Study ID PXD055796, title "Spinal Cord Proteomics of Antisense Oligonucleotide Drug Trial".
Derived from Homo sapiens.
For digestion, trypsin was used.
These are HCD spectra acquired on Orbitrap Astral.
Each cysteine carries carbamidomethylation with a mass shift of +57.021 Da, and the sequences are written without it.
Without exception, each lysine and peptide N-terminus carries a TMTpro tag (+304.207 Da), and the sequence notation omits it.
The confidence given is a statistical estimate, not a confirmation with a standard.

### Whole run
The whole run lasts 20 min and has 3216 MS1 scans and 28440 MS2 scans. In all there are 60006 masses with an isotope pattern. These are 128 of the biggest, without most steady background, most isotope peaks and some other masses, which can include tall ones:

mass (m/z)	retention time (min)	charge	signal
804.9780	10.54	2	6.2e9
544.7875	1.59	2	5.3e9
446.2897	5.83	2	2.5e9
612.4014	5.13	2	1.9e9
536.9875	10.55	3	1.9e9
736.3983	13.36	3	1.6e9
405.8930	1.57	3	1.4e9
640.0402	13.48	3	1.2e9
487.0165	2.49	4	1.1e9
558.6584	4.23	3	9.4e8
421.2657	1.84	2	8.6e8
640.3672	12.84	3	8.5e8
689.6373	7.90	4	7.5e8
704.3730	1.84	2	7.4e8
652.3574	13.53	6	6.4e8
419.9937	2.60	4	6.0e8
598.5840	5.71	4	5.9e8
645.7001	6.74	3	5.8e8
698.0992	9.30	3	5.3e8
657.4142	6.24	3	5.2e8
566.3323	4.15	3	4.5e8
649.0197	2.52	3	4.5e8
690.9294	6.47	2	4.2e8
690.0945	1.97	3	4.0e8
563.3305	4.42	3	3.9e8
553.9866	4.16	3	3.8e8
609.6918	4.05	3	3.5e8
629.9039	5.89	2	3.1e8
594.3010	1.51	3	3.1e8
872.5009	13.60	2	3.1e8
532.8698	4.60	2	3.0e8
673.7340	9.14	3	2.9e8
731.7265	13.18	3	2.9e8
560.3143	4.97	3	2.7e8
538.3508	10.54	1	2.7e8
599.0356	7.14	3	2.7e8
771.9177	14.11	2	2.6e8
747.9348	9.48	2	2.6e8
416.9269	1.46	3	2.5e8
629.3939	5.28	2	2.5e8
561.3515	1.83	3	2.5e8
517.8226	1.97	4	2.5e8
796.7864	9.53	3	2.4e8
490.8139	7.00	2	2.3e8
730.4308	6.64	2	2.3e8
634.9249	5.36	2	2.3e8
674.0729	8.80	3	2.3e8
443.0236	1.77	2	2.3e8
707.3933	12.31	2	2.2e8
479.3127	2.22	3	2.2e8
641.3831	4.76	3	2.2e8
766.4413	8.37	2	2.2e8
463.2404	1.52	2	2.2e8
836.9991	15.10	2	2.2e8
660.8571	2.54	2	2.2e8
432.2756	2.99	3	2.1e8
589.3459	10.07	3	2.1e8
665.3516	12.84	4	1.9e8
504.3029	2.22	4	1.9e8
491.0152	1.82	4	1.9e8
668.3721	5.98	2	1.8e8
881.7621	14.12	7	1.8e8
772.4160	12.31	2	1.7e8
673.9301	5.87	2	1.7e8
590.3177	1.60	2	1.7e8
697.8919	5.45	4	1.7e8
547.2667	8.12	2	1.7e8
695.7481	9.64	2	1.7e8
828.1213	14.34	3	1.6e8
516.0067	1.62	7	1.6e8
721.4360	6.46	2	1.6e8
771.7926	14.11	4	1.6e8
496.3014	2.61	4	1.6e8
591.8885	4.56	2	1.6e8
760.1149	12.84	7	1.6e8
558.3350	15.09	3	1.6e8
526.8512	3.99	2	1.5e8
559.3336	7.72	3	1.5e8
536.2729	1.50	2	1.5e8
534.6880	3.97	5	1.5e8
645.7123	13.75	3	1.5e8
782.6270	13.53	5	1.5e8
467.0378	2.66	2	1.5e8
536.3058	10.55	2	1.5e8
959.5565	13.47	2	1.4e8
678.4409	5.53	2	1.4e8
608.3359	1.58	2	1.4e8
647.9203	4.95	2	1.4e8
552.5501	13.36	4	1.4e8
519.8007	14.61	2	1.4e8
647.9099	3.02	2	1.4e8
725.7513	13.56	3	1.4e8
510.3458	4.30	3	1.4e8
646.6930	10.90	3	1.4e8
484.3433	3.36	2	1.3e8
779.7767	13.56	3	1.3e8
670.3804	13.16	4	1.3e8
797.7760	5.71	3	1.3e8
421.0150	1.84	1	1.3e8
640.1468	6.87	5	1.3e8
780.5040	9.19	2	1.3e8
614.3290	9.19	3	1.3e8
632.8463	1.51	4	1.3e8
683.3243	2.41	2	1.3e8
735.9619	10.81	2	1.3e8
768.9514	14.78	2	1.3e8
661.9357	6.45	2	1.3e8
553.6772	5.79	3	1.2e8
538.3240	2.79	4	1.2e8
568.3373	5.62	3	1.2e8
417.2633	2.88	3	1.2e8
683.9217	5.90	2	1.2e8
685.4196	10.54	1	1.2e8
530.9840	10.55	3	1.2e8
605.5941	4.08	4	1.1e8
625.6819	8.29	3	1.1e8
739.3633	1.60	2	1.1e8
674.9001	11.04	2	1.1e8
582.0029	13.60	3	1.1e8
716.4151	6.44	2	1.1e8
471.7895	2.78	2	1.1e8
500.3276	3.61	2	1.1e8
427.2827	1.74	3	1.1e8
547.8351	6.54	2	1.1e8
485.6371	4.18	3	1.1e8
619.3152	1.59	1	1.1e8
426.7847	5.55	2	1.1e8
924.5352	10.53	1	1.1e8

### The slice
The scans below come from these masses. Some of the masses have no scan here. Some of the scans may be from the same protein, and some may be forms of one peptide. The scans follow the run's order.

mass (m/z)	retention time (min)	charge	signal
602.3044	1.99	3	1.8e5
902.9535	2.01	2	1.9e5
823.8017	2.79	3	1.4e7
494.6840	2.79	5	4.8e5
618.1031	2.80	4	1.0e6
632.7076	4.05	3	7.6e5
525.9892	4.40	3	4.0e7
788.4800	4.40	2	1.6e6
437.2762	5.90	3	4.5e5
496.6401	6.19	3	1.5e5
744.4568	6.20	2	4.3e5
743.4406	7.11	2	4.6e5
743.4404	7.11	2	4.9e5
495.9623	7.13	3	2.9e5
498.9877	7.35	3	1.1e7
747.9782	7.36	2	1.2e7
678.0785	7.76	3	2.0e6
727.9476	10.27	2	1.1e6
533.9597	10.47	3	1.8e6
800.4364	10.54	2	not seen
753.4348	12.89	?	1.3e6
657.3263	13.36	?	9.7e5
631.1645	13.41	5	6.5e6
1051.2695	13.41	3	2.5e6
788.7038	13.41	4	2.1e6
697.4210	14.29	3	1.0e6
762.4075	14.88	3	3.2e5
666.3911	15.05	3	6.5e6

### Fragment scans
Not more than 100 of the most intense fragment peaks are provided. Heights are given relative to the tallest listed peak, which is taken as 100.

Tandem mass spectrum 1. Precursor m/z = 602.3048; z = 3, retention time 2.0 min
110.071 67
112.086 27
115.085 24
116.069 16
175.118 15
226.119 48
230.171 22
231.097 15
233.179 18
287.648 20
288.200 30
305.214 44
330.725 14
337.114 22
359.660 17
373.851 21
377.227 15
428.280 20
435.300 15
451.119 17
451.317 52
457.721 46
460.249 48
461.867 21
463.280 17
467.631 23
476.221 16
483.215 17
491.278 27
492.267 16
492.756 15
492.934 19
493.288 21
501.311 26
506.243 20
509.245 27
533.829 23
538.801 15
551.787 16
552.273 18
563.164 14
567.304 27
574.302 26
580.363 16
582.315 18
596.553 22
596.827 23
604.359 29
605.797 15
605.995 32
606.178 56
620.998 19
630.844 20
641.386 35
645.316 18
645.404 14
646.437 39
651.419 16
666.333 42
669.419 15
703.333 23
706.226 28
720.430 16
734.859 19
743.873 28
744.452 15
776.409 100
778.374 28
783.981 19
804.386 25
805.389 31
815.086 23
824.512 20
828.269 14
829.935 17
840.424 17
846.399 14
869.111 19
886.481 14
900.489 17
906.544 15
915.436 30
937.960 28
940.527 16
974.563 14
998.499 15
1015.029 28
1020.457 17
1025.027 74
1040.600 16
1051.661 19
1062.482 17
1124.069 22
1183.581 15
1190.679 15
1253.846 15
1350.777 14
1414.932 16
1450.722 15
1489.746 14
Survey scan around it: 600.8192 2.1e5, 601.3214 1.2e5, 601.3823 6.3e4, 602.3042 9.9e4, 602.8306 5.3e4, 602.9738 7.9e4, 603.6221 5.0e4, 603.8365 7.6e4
Interpretation: GEIGDPQTENPSTR (99%)
From: Rho GTPase-activating protein 21 (ARHGAP21, Q5T5U3)
Peak labels: 776.409 = b5, 460.249 = y4, 457.721 = y8-H2O++, 305.214 = tag ion, 604.359 = b3, 491.278 = b2, 112.086 = R-NH3 immonium, 574.302 = y5, 804.386 = y7, 703.333 = y6, 506.243 = y9-H2O++, 287.648 = y5++, 463.280 = a2, 175.118 = y1

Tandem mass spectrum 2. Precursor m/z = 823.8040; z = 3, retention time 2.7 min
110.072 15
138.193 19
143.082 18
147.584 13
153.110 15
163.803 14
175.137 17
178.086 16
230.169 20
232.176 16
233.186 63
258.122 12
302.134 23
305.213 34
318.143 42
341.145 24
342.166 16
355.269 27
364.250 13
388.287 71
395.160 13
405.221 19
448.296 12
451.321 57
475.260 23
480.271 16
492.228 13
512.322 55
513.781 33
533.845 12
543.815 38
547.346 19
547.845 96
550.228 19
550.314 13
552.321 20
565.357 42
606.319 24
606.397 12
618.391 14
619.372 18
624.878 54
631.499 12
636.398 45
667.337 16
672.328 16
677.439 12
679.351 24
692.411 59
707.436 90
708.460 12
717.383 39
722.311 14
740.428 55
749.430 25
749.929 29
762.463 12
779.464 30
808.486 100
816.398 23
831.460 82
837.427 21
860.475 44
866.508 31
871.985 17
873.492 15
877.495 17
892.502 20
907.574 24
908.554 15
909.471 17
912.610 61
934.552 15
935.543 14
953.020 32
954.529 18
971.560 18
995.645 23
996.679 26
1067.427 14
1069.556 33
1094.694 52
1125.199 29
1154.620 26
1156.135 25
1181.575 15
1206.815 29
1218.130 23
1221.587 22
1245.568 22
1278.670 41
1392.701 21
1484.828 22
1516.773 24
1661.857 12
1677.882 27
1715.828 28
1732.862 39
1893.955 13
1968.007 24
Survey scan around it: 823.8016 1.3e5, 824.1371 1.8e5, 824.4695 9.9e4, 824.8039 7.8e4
Interpretation: KTGQAPGYSYTAANK (99%)
From: Cytochrome c (CYCS, P99999)
Peak labels: 808.486 = y5, 547.845 = b5++, 707.436 = y4, 831.460 = b10++, 451.321 = y1, 512.322 = b4++, 624.878 = b7++, 1094.694 = b5, 636.398 = y3, 318.143 = int(PGY), 565.357 = y2, 1278.670 = y9, 1732.862 = y14, 305.213 = tag ion, 953.020 = b13++, 749.929 = b9++, 1715.828 = y14-NH3, 679.351 = y10-H2O++, 619.372 = y3-NH3, 954.529 = y6-NH3, 971.560 = y6, 618.391 = y3-H2O, 448.296 = b3++

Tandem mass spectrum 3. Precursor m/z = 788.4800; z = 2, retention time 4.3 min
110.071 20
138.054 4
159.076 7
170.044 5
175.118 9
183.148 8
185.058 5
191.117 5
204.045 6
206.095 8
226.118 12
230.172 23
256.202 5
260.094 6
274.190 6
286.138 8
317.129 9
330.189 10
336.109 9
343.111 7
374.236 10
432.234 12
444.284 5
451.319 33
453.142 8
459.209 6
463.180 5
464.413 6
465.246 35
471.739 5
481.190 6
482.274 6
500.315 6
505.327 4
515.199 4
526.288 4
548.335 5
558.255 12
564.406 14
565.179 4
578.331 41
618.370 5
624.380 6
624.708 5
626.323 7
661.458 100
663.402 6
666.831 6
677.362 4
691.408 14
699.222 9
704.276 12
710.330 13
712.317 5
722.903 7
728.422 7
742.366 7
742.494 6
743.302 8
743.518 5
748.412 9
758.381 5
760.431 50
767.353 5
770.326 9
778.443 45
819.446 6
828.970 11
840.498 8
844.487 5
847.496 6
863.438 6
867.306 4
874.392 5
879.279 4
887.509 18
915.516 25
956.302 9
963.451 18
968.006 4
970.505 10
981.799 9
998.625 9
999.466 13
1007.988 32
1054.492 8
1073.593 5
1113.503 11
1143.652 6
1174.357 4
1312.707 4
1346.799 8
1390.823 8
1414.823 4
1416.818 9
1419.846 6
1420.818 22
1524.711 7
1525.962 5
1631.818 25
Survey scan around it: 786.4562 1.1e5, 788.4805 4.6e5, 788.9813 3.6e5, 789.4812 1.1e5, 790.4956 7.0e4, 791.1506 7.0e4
Interpretation: CILSHPIK (99%)
From: Rab GDP dissociation inhibitor alpha (GDI1, P31150) (or a close relative)
Peak labels: 661.458 = y3, 760.431 = b4-H2O, 778.443 = b4, 578.331 = b2, 465.246 = b1, 451.319 = y1, 915.516 = b5, 110.071 = H immonium, 887.509 = a5, 691.408 = b3, 564.406 = y2, 998.625 = y6

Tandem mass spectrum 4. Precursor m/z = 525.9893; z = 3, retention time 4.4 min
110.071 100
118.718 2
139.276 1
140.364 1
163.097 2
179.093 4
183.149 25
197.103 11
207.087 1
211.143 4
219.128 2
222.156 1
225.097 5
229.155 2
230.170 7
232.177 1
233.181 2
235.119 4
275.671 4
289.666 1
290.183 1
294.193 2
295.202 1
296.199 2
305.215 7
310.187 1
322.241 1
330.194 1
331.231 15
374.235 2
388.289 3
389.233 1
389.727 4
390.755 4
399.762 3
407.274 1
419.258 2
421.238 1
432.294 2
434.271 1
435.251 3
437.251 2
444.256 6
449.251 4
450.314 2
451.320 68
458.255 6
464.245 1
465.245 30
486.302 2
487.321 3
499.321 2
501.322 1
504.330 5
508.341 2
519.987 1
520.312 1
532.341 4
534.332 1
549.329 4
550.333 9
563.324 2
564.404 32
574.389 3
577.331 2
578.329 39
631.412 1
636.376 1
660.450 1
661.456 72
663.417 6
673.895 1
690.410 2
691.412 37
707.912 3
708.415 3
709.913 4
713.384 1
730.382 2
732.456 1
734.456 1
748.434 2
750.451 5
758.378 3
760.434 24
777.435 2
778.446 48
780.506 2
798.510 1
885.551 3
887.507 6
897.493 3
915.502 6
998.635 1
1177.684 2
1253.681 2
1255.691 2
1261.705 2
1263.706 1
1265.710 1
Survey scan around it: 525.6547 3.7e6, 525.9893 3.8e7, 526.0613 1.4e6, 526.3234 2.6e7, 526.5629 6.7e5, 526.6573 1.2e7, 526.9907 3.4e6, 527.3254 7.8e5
The same neutral mass as scan 3, in a different charge state and at about the same time. The peaks in common include scan 3's b2, b3, b4, b5, y1, y2, y3 and y6.
Interpretation: CILSHPIK (99%)
From: Rab GDP dissociation inhibitor alpha (GDI1, P31150) (or a close relative)
Peak labels: 110.071 = H immonium, 661.456 = y3, 451.320 = y1, 778.446 = b4, 578.329 = b2, 691.412 = b3, 564.404 = y2, 465.245 = b1, 183.149 = int(PI-CO), 760.434 = b4-H2O, 331.231 = y3++, 197.103 = int(SH-CO), 550.333 = a2, 305.215 = tag ion, 887.507 = a5, 458.255 = b5++, 663.417 = a3, 915.502 = b5, 750.451 = a4, 225.097 = int(SH), 449.251 = b5-H2O++, 235.119 = int(HP), 211.143 = int(PI), 897.493 = b5-H2O, 399.762 = y4++, 885.551 = y5, 437.251 = a1, 563.324 = b7++, 780.506 = y4-H2O, 207.087 = int(SH-H2O), 798.510 = y4, 519.987 = precursor-H2O+++, 998.635 = y6, 434.271 = y5-H2O++, 520.312 = precursor-NH3+++

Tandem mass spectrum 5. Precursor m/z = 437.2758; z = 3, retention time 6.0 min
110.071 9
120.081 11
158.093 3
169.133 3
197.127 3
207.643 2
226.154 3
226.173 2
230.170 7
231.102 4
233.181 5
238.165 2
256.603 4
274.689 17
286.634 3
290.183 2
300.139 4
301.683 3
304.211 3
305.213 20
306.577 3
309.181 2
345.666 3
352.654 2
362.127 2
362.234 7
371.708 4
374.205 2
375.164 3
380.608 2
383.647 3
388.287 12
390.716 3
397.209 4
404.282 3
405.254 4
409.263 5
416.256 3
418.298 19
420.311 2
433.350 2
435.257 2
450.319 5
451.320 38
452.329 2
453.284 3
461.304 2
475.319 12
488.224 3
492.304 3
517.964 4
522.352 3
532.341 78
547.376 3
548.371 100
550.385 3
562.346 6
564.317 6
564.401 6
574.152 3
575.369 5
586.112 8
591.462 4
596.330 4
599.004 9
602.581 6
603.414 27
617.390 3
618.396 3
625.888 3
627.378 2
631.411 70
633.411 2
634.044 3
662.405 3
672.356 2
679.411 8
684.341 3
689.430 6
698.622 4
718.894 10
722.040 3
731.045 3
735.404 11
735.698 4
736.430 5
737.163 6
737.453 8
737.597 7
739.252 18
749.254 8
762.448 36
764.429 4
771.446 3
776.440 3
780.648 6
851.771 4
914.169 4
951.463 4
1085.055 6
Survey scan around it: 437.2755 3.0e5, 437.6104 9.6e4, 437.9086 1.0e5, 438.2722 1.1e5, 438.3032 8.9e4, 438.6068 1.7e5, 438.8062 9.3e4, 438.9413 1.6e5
Interpretation: GLGVMPK (85%); alternatively GIGVMPK (10%)
From: Coronin-2B (CORO2B, Q9UQ03) (or a close relative)
Peak labels, assuming the first: 548.371 = y2, 532.341 = b3, 631.411 = b4, 451.320 = y1, 762.448 = b5, 603.414 = a4, 305.213 = tag ion, 274.689 = y2++, 475.319 = b2, 679.411 = y3, 362.234 = b1

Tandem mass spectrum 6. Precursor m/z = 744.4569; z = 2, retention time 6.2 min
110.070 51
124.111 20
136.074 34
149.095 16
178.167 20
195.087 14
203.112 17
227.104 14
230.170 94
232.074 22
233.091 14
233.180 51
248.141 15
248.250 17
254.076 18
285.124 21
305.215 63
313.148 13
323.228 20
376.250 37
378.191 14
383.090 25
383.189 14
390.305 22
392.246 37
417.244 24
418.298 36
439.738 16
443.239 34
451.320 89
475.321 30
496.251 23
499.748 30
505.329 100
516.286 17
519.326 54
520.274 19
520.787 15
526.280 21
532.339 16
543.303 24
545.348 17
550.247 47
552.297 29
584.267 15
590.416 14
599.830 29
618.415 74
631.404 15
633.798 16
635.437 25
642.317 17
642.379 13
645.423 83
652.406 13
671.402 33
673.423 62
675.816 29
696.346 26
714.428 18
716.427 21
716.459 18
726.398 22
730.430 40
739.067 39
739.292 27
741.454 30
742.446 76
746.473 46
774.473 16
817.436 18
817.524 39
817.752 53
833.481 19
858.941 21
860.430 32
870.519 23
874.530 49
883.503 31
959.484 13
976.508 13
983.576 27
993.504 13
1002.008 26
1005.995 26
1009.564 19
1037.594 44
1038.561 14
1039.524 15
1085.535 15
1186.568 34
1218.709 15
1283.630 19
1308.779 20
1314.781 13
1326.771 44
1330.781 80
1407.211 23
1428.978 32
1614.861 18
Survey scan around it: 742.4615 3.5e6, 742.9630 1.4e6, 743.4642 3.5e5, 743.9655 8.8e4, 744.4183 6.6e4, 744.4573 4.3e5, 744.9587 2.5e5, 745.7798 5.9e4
Interpretation: SLLQAGYK (99%)
From: Prothrombin (F2, P00734)
Peak labels: 505.329 = b2, 451.320 = y1, 742.446 = y4, 618.415 = b3, 305.215 = tag ion, 874.530 = b6, 746.473 = b4, 1037.594 = b7, 392.246 = b1, 136.074 = Y immonium, 671.402 = y3, 983.576 = y6, 590.416 = a3

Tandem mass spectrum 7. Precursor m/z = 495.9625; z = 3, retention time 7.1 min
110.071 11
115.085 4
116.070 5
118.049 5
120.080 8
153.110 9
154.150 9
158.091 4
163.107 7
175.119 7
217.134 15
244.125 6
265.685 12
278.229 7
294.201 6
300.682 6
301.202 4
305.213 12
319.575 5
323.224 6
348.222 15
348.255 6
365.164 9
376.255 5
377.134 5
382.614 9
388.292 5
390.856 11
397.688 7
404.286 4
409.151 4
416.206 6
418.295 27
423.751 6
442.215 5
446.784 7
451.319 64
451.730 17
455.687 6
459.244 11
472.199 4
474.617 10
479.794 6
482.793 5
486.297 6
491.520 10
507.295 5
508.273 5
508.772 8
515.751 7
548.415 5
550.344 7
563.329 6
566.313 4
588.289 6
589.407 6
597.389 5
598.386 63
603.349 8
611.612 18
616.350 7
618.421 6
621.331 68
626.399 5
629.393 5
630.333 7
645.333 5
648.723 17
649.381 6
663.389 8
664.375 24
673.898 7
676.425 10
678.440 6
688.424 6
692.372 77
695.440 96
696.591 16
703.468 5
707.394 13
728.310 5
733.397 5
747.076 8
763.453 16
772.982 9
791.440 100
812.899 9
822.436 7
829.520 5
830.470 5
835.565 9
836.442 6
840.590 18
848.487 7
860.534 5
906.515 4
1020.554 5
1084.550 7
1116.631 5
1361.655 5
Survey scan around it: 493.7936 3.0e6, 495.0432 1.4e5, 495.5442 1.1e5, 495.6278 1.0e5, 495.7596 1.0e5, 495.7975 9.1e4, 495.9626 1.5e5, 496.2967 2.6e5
Interpretation: AMGGAVPFK (99%)
From: Phosphoserine phosphatase (PSPH, P78330)
Peak labels: 791.440 = b6, 695.440 = y3, 692.372 = b5, 621.331 = b4, 451.319 = y1, 598.386 = y2, 664.375 = a5, 348.222 = y3++, 305.213 = tag ion, 120.080 = F immonium, 348.255 = a1, 376.255 = b1, 507.295 = b2

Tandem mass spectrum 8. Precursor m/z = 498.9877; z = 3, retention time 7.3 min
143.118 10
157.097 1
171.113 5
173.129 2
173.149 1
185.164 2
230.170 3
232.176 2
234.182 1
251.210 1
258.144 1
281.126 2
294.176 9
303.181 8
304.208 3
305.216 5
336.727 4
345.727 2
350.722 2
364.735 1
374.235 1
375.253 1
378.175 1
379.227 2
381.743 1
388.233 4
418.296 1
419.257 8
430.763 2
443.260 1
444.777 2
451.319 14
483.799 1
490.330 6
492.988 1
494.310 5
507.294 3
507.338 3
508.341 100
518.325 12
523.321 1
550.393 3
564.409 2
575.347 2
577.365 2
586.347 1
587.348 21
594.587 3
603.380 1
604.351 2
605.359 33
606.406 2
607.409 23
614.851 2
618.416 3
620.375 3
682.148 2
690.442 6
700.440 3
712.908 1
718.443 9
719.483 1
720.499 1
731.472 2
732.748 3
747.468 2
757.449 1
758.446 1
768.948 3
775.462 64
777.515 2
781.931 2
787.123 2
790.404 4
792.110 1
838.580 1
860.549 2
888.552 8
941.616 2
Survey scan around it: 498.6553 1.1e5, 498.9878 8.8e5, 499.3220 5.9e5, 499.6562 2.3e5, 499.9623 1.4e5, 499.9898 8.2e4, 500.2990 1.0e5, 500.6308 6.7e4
Interpretation: NVSIGIVGK (99%)
From: Proteasome subunit alpha type-1 (PSMA1, P25786)
Peak labels: 508.341 = y2, 775.462 = b5, 605.359 = b3, 607.409 = y3, 587.348 = b3-H2O, 451.319 = y1, 518.325 = b2, 143.118 = int(IG-CO), 718.443 = b4, 888.552 = b6, 419.257 = b1, 490.330 = a2, 690.442 = a4, 305.216 = tag ion, 171.113 = int(IG), 304.208 = y3++, 860.549 = a6, 577.365 = a3, 777.515 = y5, 747.468 = a5, 492.988 = precursor-H2O+++, 157.097 = int(VG), 258.144 = int(SIG), 757.449 = b5-H2O, 720.499 = y4

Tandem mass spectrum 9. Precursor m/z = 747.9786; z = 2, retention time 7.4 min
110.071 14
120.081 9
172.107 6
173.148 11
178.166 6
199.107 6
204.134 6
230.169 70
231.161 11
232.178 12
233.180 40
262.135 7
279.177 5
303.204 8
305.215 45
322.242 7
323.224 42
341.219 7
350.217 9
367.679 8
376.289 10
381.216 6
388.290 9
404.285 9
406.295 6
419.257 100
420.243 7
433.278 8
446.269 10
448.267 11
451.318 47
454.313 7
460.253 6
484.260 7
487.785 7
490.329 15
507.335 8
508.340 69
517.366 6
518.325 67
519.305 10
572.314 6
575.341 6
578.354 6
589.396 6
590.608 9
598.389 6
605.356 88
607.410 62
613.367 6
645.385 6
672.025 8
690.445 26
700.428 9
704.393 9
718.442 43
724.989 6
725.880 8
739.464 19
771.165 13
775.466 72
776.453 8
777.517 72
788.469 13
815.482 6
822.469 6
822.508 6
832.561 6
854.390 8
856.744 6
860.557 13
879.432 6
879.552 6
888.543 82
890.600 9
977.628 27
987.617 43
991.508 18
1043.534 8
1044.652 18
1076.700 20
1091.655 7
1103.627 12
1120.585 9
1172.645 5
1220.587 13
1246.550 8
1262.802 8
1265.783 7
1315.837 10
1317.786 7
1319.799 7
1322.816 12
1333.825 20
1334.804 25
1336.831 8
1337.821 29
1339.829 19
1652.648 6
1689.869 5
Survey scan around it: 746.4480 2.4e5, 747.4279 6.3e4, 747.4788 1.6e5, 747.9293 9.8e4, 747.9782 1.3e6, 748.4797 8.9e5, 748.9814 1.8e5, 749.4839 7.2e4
Same neutral mass as scan 8, in a different charge state and at about the same time. Recurring here: scan 8's b3, b4, b5, b6, y1, y2, y3 and y5.
Interpretation: NVSIGIVGK (99%)
From: Proteasome subunit alpha type-1 (PSMA1, P25786)
Peak labels: 419.257 = b1, 605.356 = b3, 888.543 = b6, 777.517 = y5, 775.466 = b5, 508.340 = y2, 518.325 = b2, 607.410 = y3, 451.318 = y1, 305.215 = tag ion, 718.442 = b4, 987.617 = b7, 977.628 = y7, 690.445 = a4, 1076.700 = y8, 739.464 = precursor-NH3++, 1044.652 = b8, 490.329 = a2, 860.557 = a6, 700.428 = b4-H2O, 890.600 = y6, 589.396 = y3-H2O

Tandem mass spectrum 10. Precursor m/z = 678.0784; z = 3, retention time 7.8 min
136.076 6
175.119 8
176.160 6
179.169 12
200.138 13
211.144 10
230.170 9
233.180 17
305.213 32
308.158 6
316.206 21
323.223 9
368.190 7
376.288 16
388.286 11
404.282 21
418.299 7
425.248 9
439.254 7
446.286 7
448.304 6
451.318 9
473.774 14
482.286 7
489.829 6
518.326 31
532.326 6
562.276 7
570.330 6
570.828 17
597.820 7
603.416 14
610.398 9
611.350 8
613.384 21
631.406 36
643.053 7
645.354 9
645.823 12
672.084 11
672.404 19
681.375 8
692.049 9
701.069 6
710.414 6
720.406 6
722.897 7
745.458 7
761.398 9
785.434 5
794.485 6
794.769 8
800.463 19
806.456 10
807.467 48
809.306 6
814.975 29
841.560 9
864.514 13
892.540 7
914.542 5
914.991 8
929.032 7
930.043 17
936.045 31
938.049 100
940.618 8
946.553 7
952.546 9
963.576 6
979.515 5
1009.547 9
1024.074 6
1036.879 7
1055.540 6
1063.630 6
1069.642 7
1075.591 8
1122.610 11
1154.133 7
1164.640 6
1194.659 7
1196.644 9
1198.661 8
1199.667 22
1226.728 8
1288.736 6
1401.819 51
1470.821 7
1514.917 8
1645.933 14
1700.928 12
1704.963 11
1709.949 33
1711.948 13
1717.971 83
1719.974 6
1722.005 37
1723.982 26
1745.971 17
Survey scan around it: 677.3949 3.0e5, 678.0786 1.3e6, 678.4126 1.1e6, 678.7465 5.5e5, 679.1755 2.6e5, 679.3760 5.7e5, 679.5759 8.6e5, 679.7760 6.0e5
Interpretation: VNLPIVERPVCK (90%); alternatively VNLPLVERPVCK (10%)
From: Prothrombin (F2, P00734)
Peak labels, assuming the first: 1401.819 = y9, 807.467 = y4, 631.406 = b3, 305.213 = tag ion, 518.326 = b2, 814.975 = y11++, 404.282 = b1, 613.384 = b8++, 672.404 = precursor-NH3+++, 376.288 = a1, 603.416 = a3, 473.774 = y5-NH3++, 672.084 = precursor-H2O+++, 806.456 = y11-NH3++, 451.318 = y1, 841.560 = b5, 940.618 = b6, 611.350 = y2, 1514.917 = y10, 1075.591 = y6-NH3, 482.286 = y5++, 946.553 = y5-NH3, 1069.642 = b7, 439.254 = int(PIVE), 963.576 = y5, 710.414 = y3

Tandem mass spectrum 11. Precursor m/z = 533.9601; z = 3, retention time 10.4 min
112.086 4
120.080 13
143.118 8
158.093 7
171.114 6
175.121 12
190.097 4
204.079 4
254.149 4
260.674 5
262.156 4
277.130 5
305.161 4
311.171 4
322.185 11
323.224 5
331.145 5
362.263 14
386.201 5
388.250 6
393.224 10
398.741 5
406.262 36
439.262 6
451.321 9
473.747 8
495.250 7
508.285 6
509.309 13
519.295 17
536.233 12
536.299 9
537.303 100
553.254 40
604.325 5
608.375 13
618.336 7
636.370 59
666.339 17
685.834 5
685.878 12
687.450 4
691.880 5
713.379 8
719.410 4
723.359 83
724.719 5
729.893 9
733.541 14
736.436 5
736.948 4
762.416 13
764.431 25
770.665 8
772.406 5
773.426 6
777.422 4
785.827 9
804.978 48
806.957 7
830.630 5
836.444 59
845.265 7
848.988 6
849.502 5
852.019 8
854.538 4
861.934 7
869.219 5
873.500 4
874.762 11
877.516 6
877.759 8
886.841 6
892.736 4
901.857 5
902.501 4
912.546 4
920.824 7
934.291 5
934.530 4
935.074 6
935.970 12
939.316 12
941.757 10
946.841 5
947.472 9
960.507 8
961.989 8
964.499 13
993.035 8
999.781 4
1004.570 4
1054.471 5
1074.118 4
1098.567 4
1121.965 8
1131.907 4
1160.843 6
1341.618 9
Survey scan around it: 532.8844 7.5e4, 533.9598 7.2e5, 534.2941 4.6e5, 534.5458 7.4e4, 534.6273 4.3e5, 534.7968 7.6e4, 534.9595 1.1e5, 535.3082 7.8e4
Interpretation: TMVQLGICAFR (99%)
From: Eukaryotic translation initiation factor 3 subunit C-like protein (EIF3CL, B5ME19) (or a close relative)
Peak labels: 537.303 = b2, 723.359 = y6, 636.370 = b3, 836.444 = y7, 553.254 = y4, 406.262 = b1, 764.431 = b4, 519.295 = b2-H2O, 666.339 = y5, 964.499 = y8, 120.080 = F immonium, 509.309 = a2, 608.375 = a3, 175.121 = y1, 536.233 = y4-NH3, 322.185 = y2, 393.224 = y3, 947.472 = y8-NH3, 143.118 = int(LG-CO), 158.093 = y1-NH3, 171.114 = int(LG), 877.516 = b5, 331.145 = int(GIC), 736.436 = a4, 277.130 = y4++, 112.086 = R-NH3 immonium, 934.530 = b6, 305.161 = y2-NH3

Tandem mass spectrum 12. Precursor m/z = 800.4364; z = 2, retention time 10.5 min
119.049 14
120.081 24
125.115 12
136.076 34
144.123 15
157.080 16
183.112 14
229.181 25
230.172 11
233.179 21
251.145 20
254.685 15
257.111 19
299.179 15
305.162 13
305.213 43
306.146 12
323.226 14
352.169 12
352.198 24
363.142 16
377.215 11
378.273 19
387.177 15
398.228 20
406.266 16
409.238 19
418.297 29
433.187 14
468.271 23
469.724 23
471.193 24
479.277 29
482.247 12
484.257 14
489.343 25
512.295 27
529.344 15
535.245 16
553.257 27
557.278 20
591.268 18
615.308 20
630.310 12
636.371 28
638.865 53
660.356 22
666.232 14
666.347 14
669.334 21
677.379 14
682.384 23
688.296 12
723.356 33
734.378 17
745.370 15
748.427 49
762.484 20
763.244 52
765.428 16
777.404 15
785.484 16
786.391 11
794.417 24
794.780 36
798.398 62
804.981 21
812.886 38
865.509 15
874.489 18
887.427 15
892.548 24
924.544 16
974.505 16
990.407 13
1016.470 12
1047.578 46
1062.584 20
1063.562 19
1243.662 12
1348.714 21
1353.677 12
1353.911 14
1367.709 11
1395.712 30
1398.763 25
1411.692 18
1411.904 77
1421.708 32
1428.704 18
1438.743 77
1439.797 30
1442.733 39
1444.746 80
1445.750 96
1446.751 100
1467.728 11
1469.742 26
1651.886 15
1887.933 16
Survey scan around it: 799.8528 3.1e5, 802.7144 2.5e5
The same neutral mass as scan 11, at another charge and at about the same time. The peaks in common include scan 11's b1, b3, y4, y5 and y6.
Interpretation: TMVQLGICAFR (90%)
From: Eukaryotic translation initiation factor 3 subunit C-like protein (EIF3CL, B5ME19) (or a close relative)
Peak labels: 305.213 = tag ion, 723.356 = y6, 636.371 = b3, 553.257 = y4, 120.081 = F immonium, 1063.562 = y9, 378.273 = a1, 406.266 = b1, 535.245 = y4-H2O, 666.347 = y5, 305.162 = y2-NH3

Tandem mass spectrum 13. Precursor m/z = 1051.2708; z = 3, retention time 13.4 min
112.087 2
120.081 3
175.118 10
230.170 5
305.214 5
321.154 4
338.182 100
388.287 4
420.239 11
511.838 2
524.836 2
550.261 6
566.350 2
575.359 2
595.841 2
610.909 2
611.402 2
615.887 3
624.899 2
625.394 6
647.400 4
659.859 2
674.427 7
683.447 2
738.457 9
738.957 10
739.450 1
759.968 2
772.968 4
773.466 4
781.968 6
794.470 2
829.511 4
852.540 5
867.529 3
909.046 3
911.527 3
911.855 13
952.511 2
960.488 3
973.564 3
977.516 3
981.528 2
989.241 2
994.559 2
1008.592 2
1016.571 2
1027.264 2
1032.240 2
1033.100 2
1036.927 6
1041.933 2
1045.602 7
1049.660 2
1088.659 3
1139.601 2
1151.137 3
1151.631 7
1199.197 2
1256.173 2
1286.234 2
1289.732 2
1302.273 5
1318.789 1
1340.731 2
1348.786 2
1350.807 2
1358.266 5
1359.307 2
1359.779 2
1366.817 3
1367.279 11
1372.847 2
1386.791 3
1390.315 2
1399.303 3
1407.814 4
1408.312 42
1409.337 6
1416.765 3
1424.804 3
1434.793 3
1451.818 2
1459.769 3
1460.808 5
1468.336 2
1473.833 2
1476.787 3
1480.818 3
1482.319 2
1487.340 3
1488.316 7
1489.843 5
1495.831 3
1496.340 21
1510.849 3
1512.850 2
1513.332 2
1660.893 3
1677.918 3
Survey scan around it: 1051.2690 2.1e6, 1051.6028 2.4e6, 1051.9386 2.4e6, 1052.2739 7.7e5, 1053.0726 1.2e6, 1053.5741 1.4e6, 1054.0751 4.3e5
Interpretation: DKPVTVVQSIGTEVIGTLRPDYR (99%)
From: Hepatic and glial cell adhesion molecule (HEPACAM, Q14CZ8)
Peak labels: 338.182 = y2, 420.239 = b1, 738.957 = b8++ isotope, 175.118 = y1, 738.457 = b8++, 1045.602 = precursor-NH3+++, 674.427 = b7++, 781.968 = b9++, 550.261 = y4, 305.214 = tag ion, 1358.266 = y22-NH3++, 852.540 = b2, 1407.814 = b21++, 829.511 = b10-H2O++, 773.466 = b9-NH3++, 321.154 = y2-NH3, 772.968 = b9-H2O++, 1476.787 = y13, 911.527 = y22+++, 960.488 = y8-NH3, 615.887 = b6-H2O++, 973.564 = b13-NH3++, 977.516 = y8, 1399.303 = b21-NH3++, 952.511 = y17++, 566.350 = b5-H2O++, 624.899 = b6++, 575.359 = b5++, 112.087 = R-NH3 immonium, 524.836 = b4++, 659.859 = y11++

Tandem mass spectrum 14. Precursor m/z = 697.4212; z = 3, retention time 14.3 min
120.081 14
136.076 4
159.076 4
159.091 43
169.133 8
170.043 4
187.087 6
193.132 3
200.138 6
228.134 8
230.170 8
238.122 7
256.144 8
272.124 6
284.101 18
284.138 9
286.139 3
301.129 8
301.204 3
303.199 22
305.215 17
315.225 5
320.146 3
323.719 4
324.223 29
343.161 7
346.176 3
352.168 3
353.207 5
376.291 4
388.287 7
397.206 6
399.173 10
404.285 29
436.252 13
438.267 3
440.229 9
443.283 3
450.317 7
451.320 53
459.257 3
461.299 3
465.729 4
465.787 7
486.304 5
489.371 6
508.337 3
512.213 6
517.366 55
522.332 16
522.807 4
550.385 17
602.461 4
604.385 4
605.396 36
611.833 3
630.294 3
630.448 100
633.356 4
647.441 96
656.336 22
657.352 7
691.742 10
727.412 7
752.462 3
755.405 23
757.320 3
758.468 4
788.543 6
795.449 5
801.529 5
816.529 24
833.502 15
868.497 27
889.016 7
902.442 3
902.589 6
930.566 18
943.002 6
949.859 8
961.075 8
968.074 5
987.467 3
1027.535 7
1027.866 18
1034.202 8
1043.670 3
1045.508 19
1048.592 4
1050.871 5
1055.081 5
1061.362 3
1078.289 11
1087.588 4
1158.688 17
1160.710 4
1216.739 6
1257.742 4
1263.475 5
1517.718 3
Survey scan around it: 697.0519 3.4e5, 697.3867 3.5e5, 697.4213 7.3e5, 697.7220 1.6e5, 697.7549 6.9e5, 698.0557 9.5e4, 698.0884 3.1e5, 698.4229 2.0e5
Interpretation: VLIWNLDVGEPVK (99%)
From: Coronin-2B (CORO2B, Q9UQ03)
Peak labels: 630.448 = b3, 647.441 = y3, 517.366 = b2, 451.320 = y1, 159.091 = W immonium, 324.223 = y3++, 404.285 = b1, 816.529 = b4, 930.566 = b5, 1158.688 = b7, 550.385 = y2, 305.215 = tag ion, 833.502 = y5, 691.742 = precursor-NH3+++, 301.129 = int(WN), 228.134 = int(NL), 343.161 = int(NLD), 272.124 = int(DVG), 489.371 = a2, 200.138 = int(NL-CO), 758.468 = y4-H2O, 376.291 = a1, 1257.742 = b8, 602.461 = a3, 1043.670 = b6, 286.139 = int(VGE)
Apparently also in the isolation window: MYGVLPWNAFPGK, 3+, precursor 696.72. Ions: 508.337 = y2, 605.396 = y3, 656.336 = b3, 752.462 = y4, 755.405 = b4, 868.497 = b5

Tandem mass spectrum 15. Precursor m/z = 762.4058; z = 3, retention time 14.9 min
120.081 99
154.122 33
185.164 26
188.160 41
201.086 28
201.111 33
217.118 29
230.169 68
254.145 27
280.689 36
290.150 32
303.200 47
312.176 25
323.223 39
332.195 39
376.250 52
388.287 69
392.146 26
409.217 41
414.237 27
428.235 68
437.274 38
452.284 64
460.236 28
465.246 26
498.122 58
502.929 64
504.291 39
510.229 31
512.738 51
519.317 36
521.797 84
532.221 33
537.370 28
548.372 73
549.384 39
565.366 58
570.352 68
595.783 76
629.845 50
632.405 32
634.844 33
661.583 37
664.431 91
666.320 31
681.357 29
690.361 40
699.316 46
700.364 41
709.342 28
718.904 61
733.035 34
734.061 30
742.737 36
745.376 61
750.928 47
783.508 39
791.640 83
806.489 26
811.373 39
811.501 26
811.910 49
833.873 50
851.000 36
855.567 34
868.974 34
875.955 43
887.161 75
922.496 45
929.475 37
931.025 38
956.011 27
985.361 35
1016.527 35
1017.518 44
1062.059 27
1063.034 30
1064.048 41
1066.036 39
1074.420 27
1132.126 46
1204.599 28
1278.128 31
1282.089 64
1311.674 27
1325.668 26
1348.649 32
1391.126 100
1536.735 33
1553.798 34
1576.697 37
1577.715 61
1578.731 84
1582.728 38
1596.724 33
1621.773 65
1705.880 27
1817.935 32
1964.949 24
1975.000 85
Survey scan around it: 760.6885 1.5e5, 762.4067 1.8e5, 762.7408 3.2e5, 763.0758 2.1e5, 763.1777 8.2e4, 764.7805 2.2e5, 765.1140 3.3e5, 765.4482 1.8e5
Interpretation: unidentified

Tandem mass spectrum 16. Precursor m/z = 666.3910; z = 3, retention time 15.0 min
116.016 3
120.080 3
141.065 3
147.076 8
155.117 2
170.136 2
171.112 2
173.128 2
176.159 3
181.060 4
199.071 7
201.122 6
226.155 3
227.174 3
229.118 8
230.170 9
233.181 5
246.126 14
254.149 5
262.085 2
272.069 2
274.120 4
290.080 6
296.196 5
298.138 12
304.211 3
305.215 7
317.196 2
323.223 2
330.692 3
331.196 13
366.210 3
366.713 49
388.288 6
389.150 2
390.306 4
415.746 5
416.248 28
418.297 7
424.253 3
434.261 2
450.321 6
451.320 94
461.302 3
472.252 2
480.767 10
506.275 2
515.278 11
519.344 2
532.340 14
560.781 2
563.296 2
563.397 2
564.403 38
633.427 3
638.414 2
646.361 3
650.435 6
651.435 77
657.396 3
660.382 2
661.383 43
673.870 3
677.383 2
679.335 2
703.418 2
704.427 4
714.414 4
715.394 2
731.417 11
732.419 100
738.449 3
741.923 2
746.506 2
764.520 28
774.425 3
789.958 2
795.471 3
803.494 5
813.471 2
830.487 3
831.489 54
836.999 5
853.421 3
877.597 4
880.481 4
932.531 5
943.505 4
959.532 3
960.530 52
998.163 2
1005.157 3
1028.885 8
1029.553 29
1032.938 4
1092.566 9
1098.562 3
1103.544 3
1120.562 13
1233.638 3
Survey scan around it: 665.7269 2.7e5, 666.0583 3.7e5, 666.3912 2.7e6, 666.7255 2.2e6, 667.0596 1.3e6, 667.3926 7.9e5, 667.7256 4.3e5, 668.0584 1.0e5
Interpretation: INEAVECLLSLK (99%)
From: Bifunctional glutamate/proline--tRNA ligase (EPRS1, P07814)
Peak labels: 732.419 = b4, 451.320 = y1, 651.435 = y3, 831.489 = b5, 960.530 = b6, 661.383 = b3, 564.403 = y2, 764.520 = y4, 532.340 = b2, 246.126 = int(CL-CO), 1120.562 = b7, 1092.566 = a7, 229.118 = int(VE), 418.297 = b1, 305.215 = tag ion, 290.080 = int(EC), 201.122 = int(LS), 803.494 = a5, 932.531 = a6, 877.597 = y5, 274.120 = int(CL), 390.306 = a1, 714.414 = b4-H2O, 943.505 = b6-NH3, 704.427 = a4, 1233.638 = b8, 633.427 = y3-H2O, 227.174 = int(LL), 1103.544 = b7-NH3, 171.112 = int(AV), 813.471 = b5-H2O, 272.069 = int(EC-H2O), 660.382 = precursor-H2O+++, 746.506 = y4-H2O, 262.085 = int(EC-CO), 173.128 = int(LS-CO), 715.394 = b4-NH3, 389.150 = int(VEC)

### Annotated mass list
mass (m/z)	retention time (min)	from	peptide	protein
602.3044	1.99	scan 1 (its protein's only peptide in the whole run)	GEIGDPQTENPSTR	ARHGAP21 (rests on one peptide)
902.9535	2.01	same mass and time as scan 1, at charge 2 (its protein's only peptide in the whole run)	GEIGDPQTENPSTR	ARHGAP21 (rests on one peptide)
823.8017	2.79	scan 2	KTGQAPGYSYTAANK	CYCS
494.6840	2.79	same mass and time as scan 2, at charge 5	KTGQAPGYSYTAANK	CYCS
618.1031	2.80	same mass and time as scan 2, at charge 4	KTGQAPGYSYTAANK	CYCS
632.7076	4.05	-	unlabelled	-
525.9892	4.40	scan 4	CILSHPIK	GDI1 (or a close relative)
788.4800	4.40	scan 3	CILSHPIK	GDI1 (or a close relative)
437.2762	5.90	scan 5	GLGVMPK	CORO2B (or a close relative)
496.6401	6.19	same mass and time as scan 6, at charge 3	SLLQAGYK	F2
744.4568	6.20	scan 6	SLLQAGYK	F2
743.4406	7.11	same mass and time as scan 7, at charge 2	AMGGAVPFK	PSPH
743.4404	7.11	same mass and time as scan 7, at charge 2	AMGGAVPFK	PSPH
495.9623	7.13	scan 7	AMGGAVPFK	PSPH
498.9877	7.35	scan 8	NVSIGIVGK	PSMA1
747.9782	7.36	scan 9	NVSIGIVGK	PSMA1
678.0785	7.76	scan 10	VNLPIVERPVCK	F2
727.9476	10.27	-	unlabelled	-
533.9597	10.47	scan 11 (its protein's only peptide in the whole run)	TMVQLGICAFR	EIF3CL (or a close relative) (rests on one peptide)
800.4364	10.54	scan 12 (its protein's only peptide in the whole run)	TMVQLGICAFR	EIF3CL (or a close relative) (rests on one peptide)
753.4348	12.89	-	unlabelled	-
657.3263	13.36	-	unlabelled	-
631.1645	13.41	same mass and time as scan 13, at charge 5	DKPVTVVQSIGTEVIGTLRPDYR	HEPACAM
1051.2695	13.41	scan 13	DKPVTVVQSIGTEVIGTLRPDYR	HEPACAM
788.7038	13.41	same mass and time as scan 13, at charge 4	DKPVTVVQSIGTEVIGTLRPDYR	HEPACAM
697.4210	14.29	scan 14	VLIWNLDVGEPVK	CORO2B
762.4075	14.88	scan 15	unlabelled	-
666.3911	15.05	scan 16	INEAVECLLSLK	EPRS1

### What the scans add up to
- Scans 5 and 14: 2 peptides of Coronin-2B (CORO2B, Q9UQ03). These scans cover residues 162-174 and 321-327 of its 480 residues. 1 of the peptides could also come from a close relative.
- Scans 6 and 10: 2 peptides of Prothrombin (F2, P00734). These scans cover residues 491-498 and 526-537 of its 622 residues.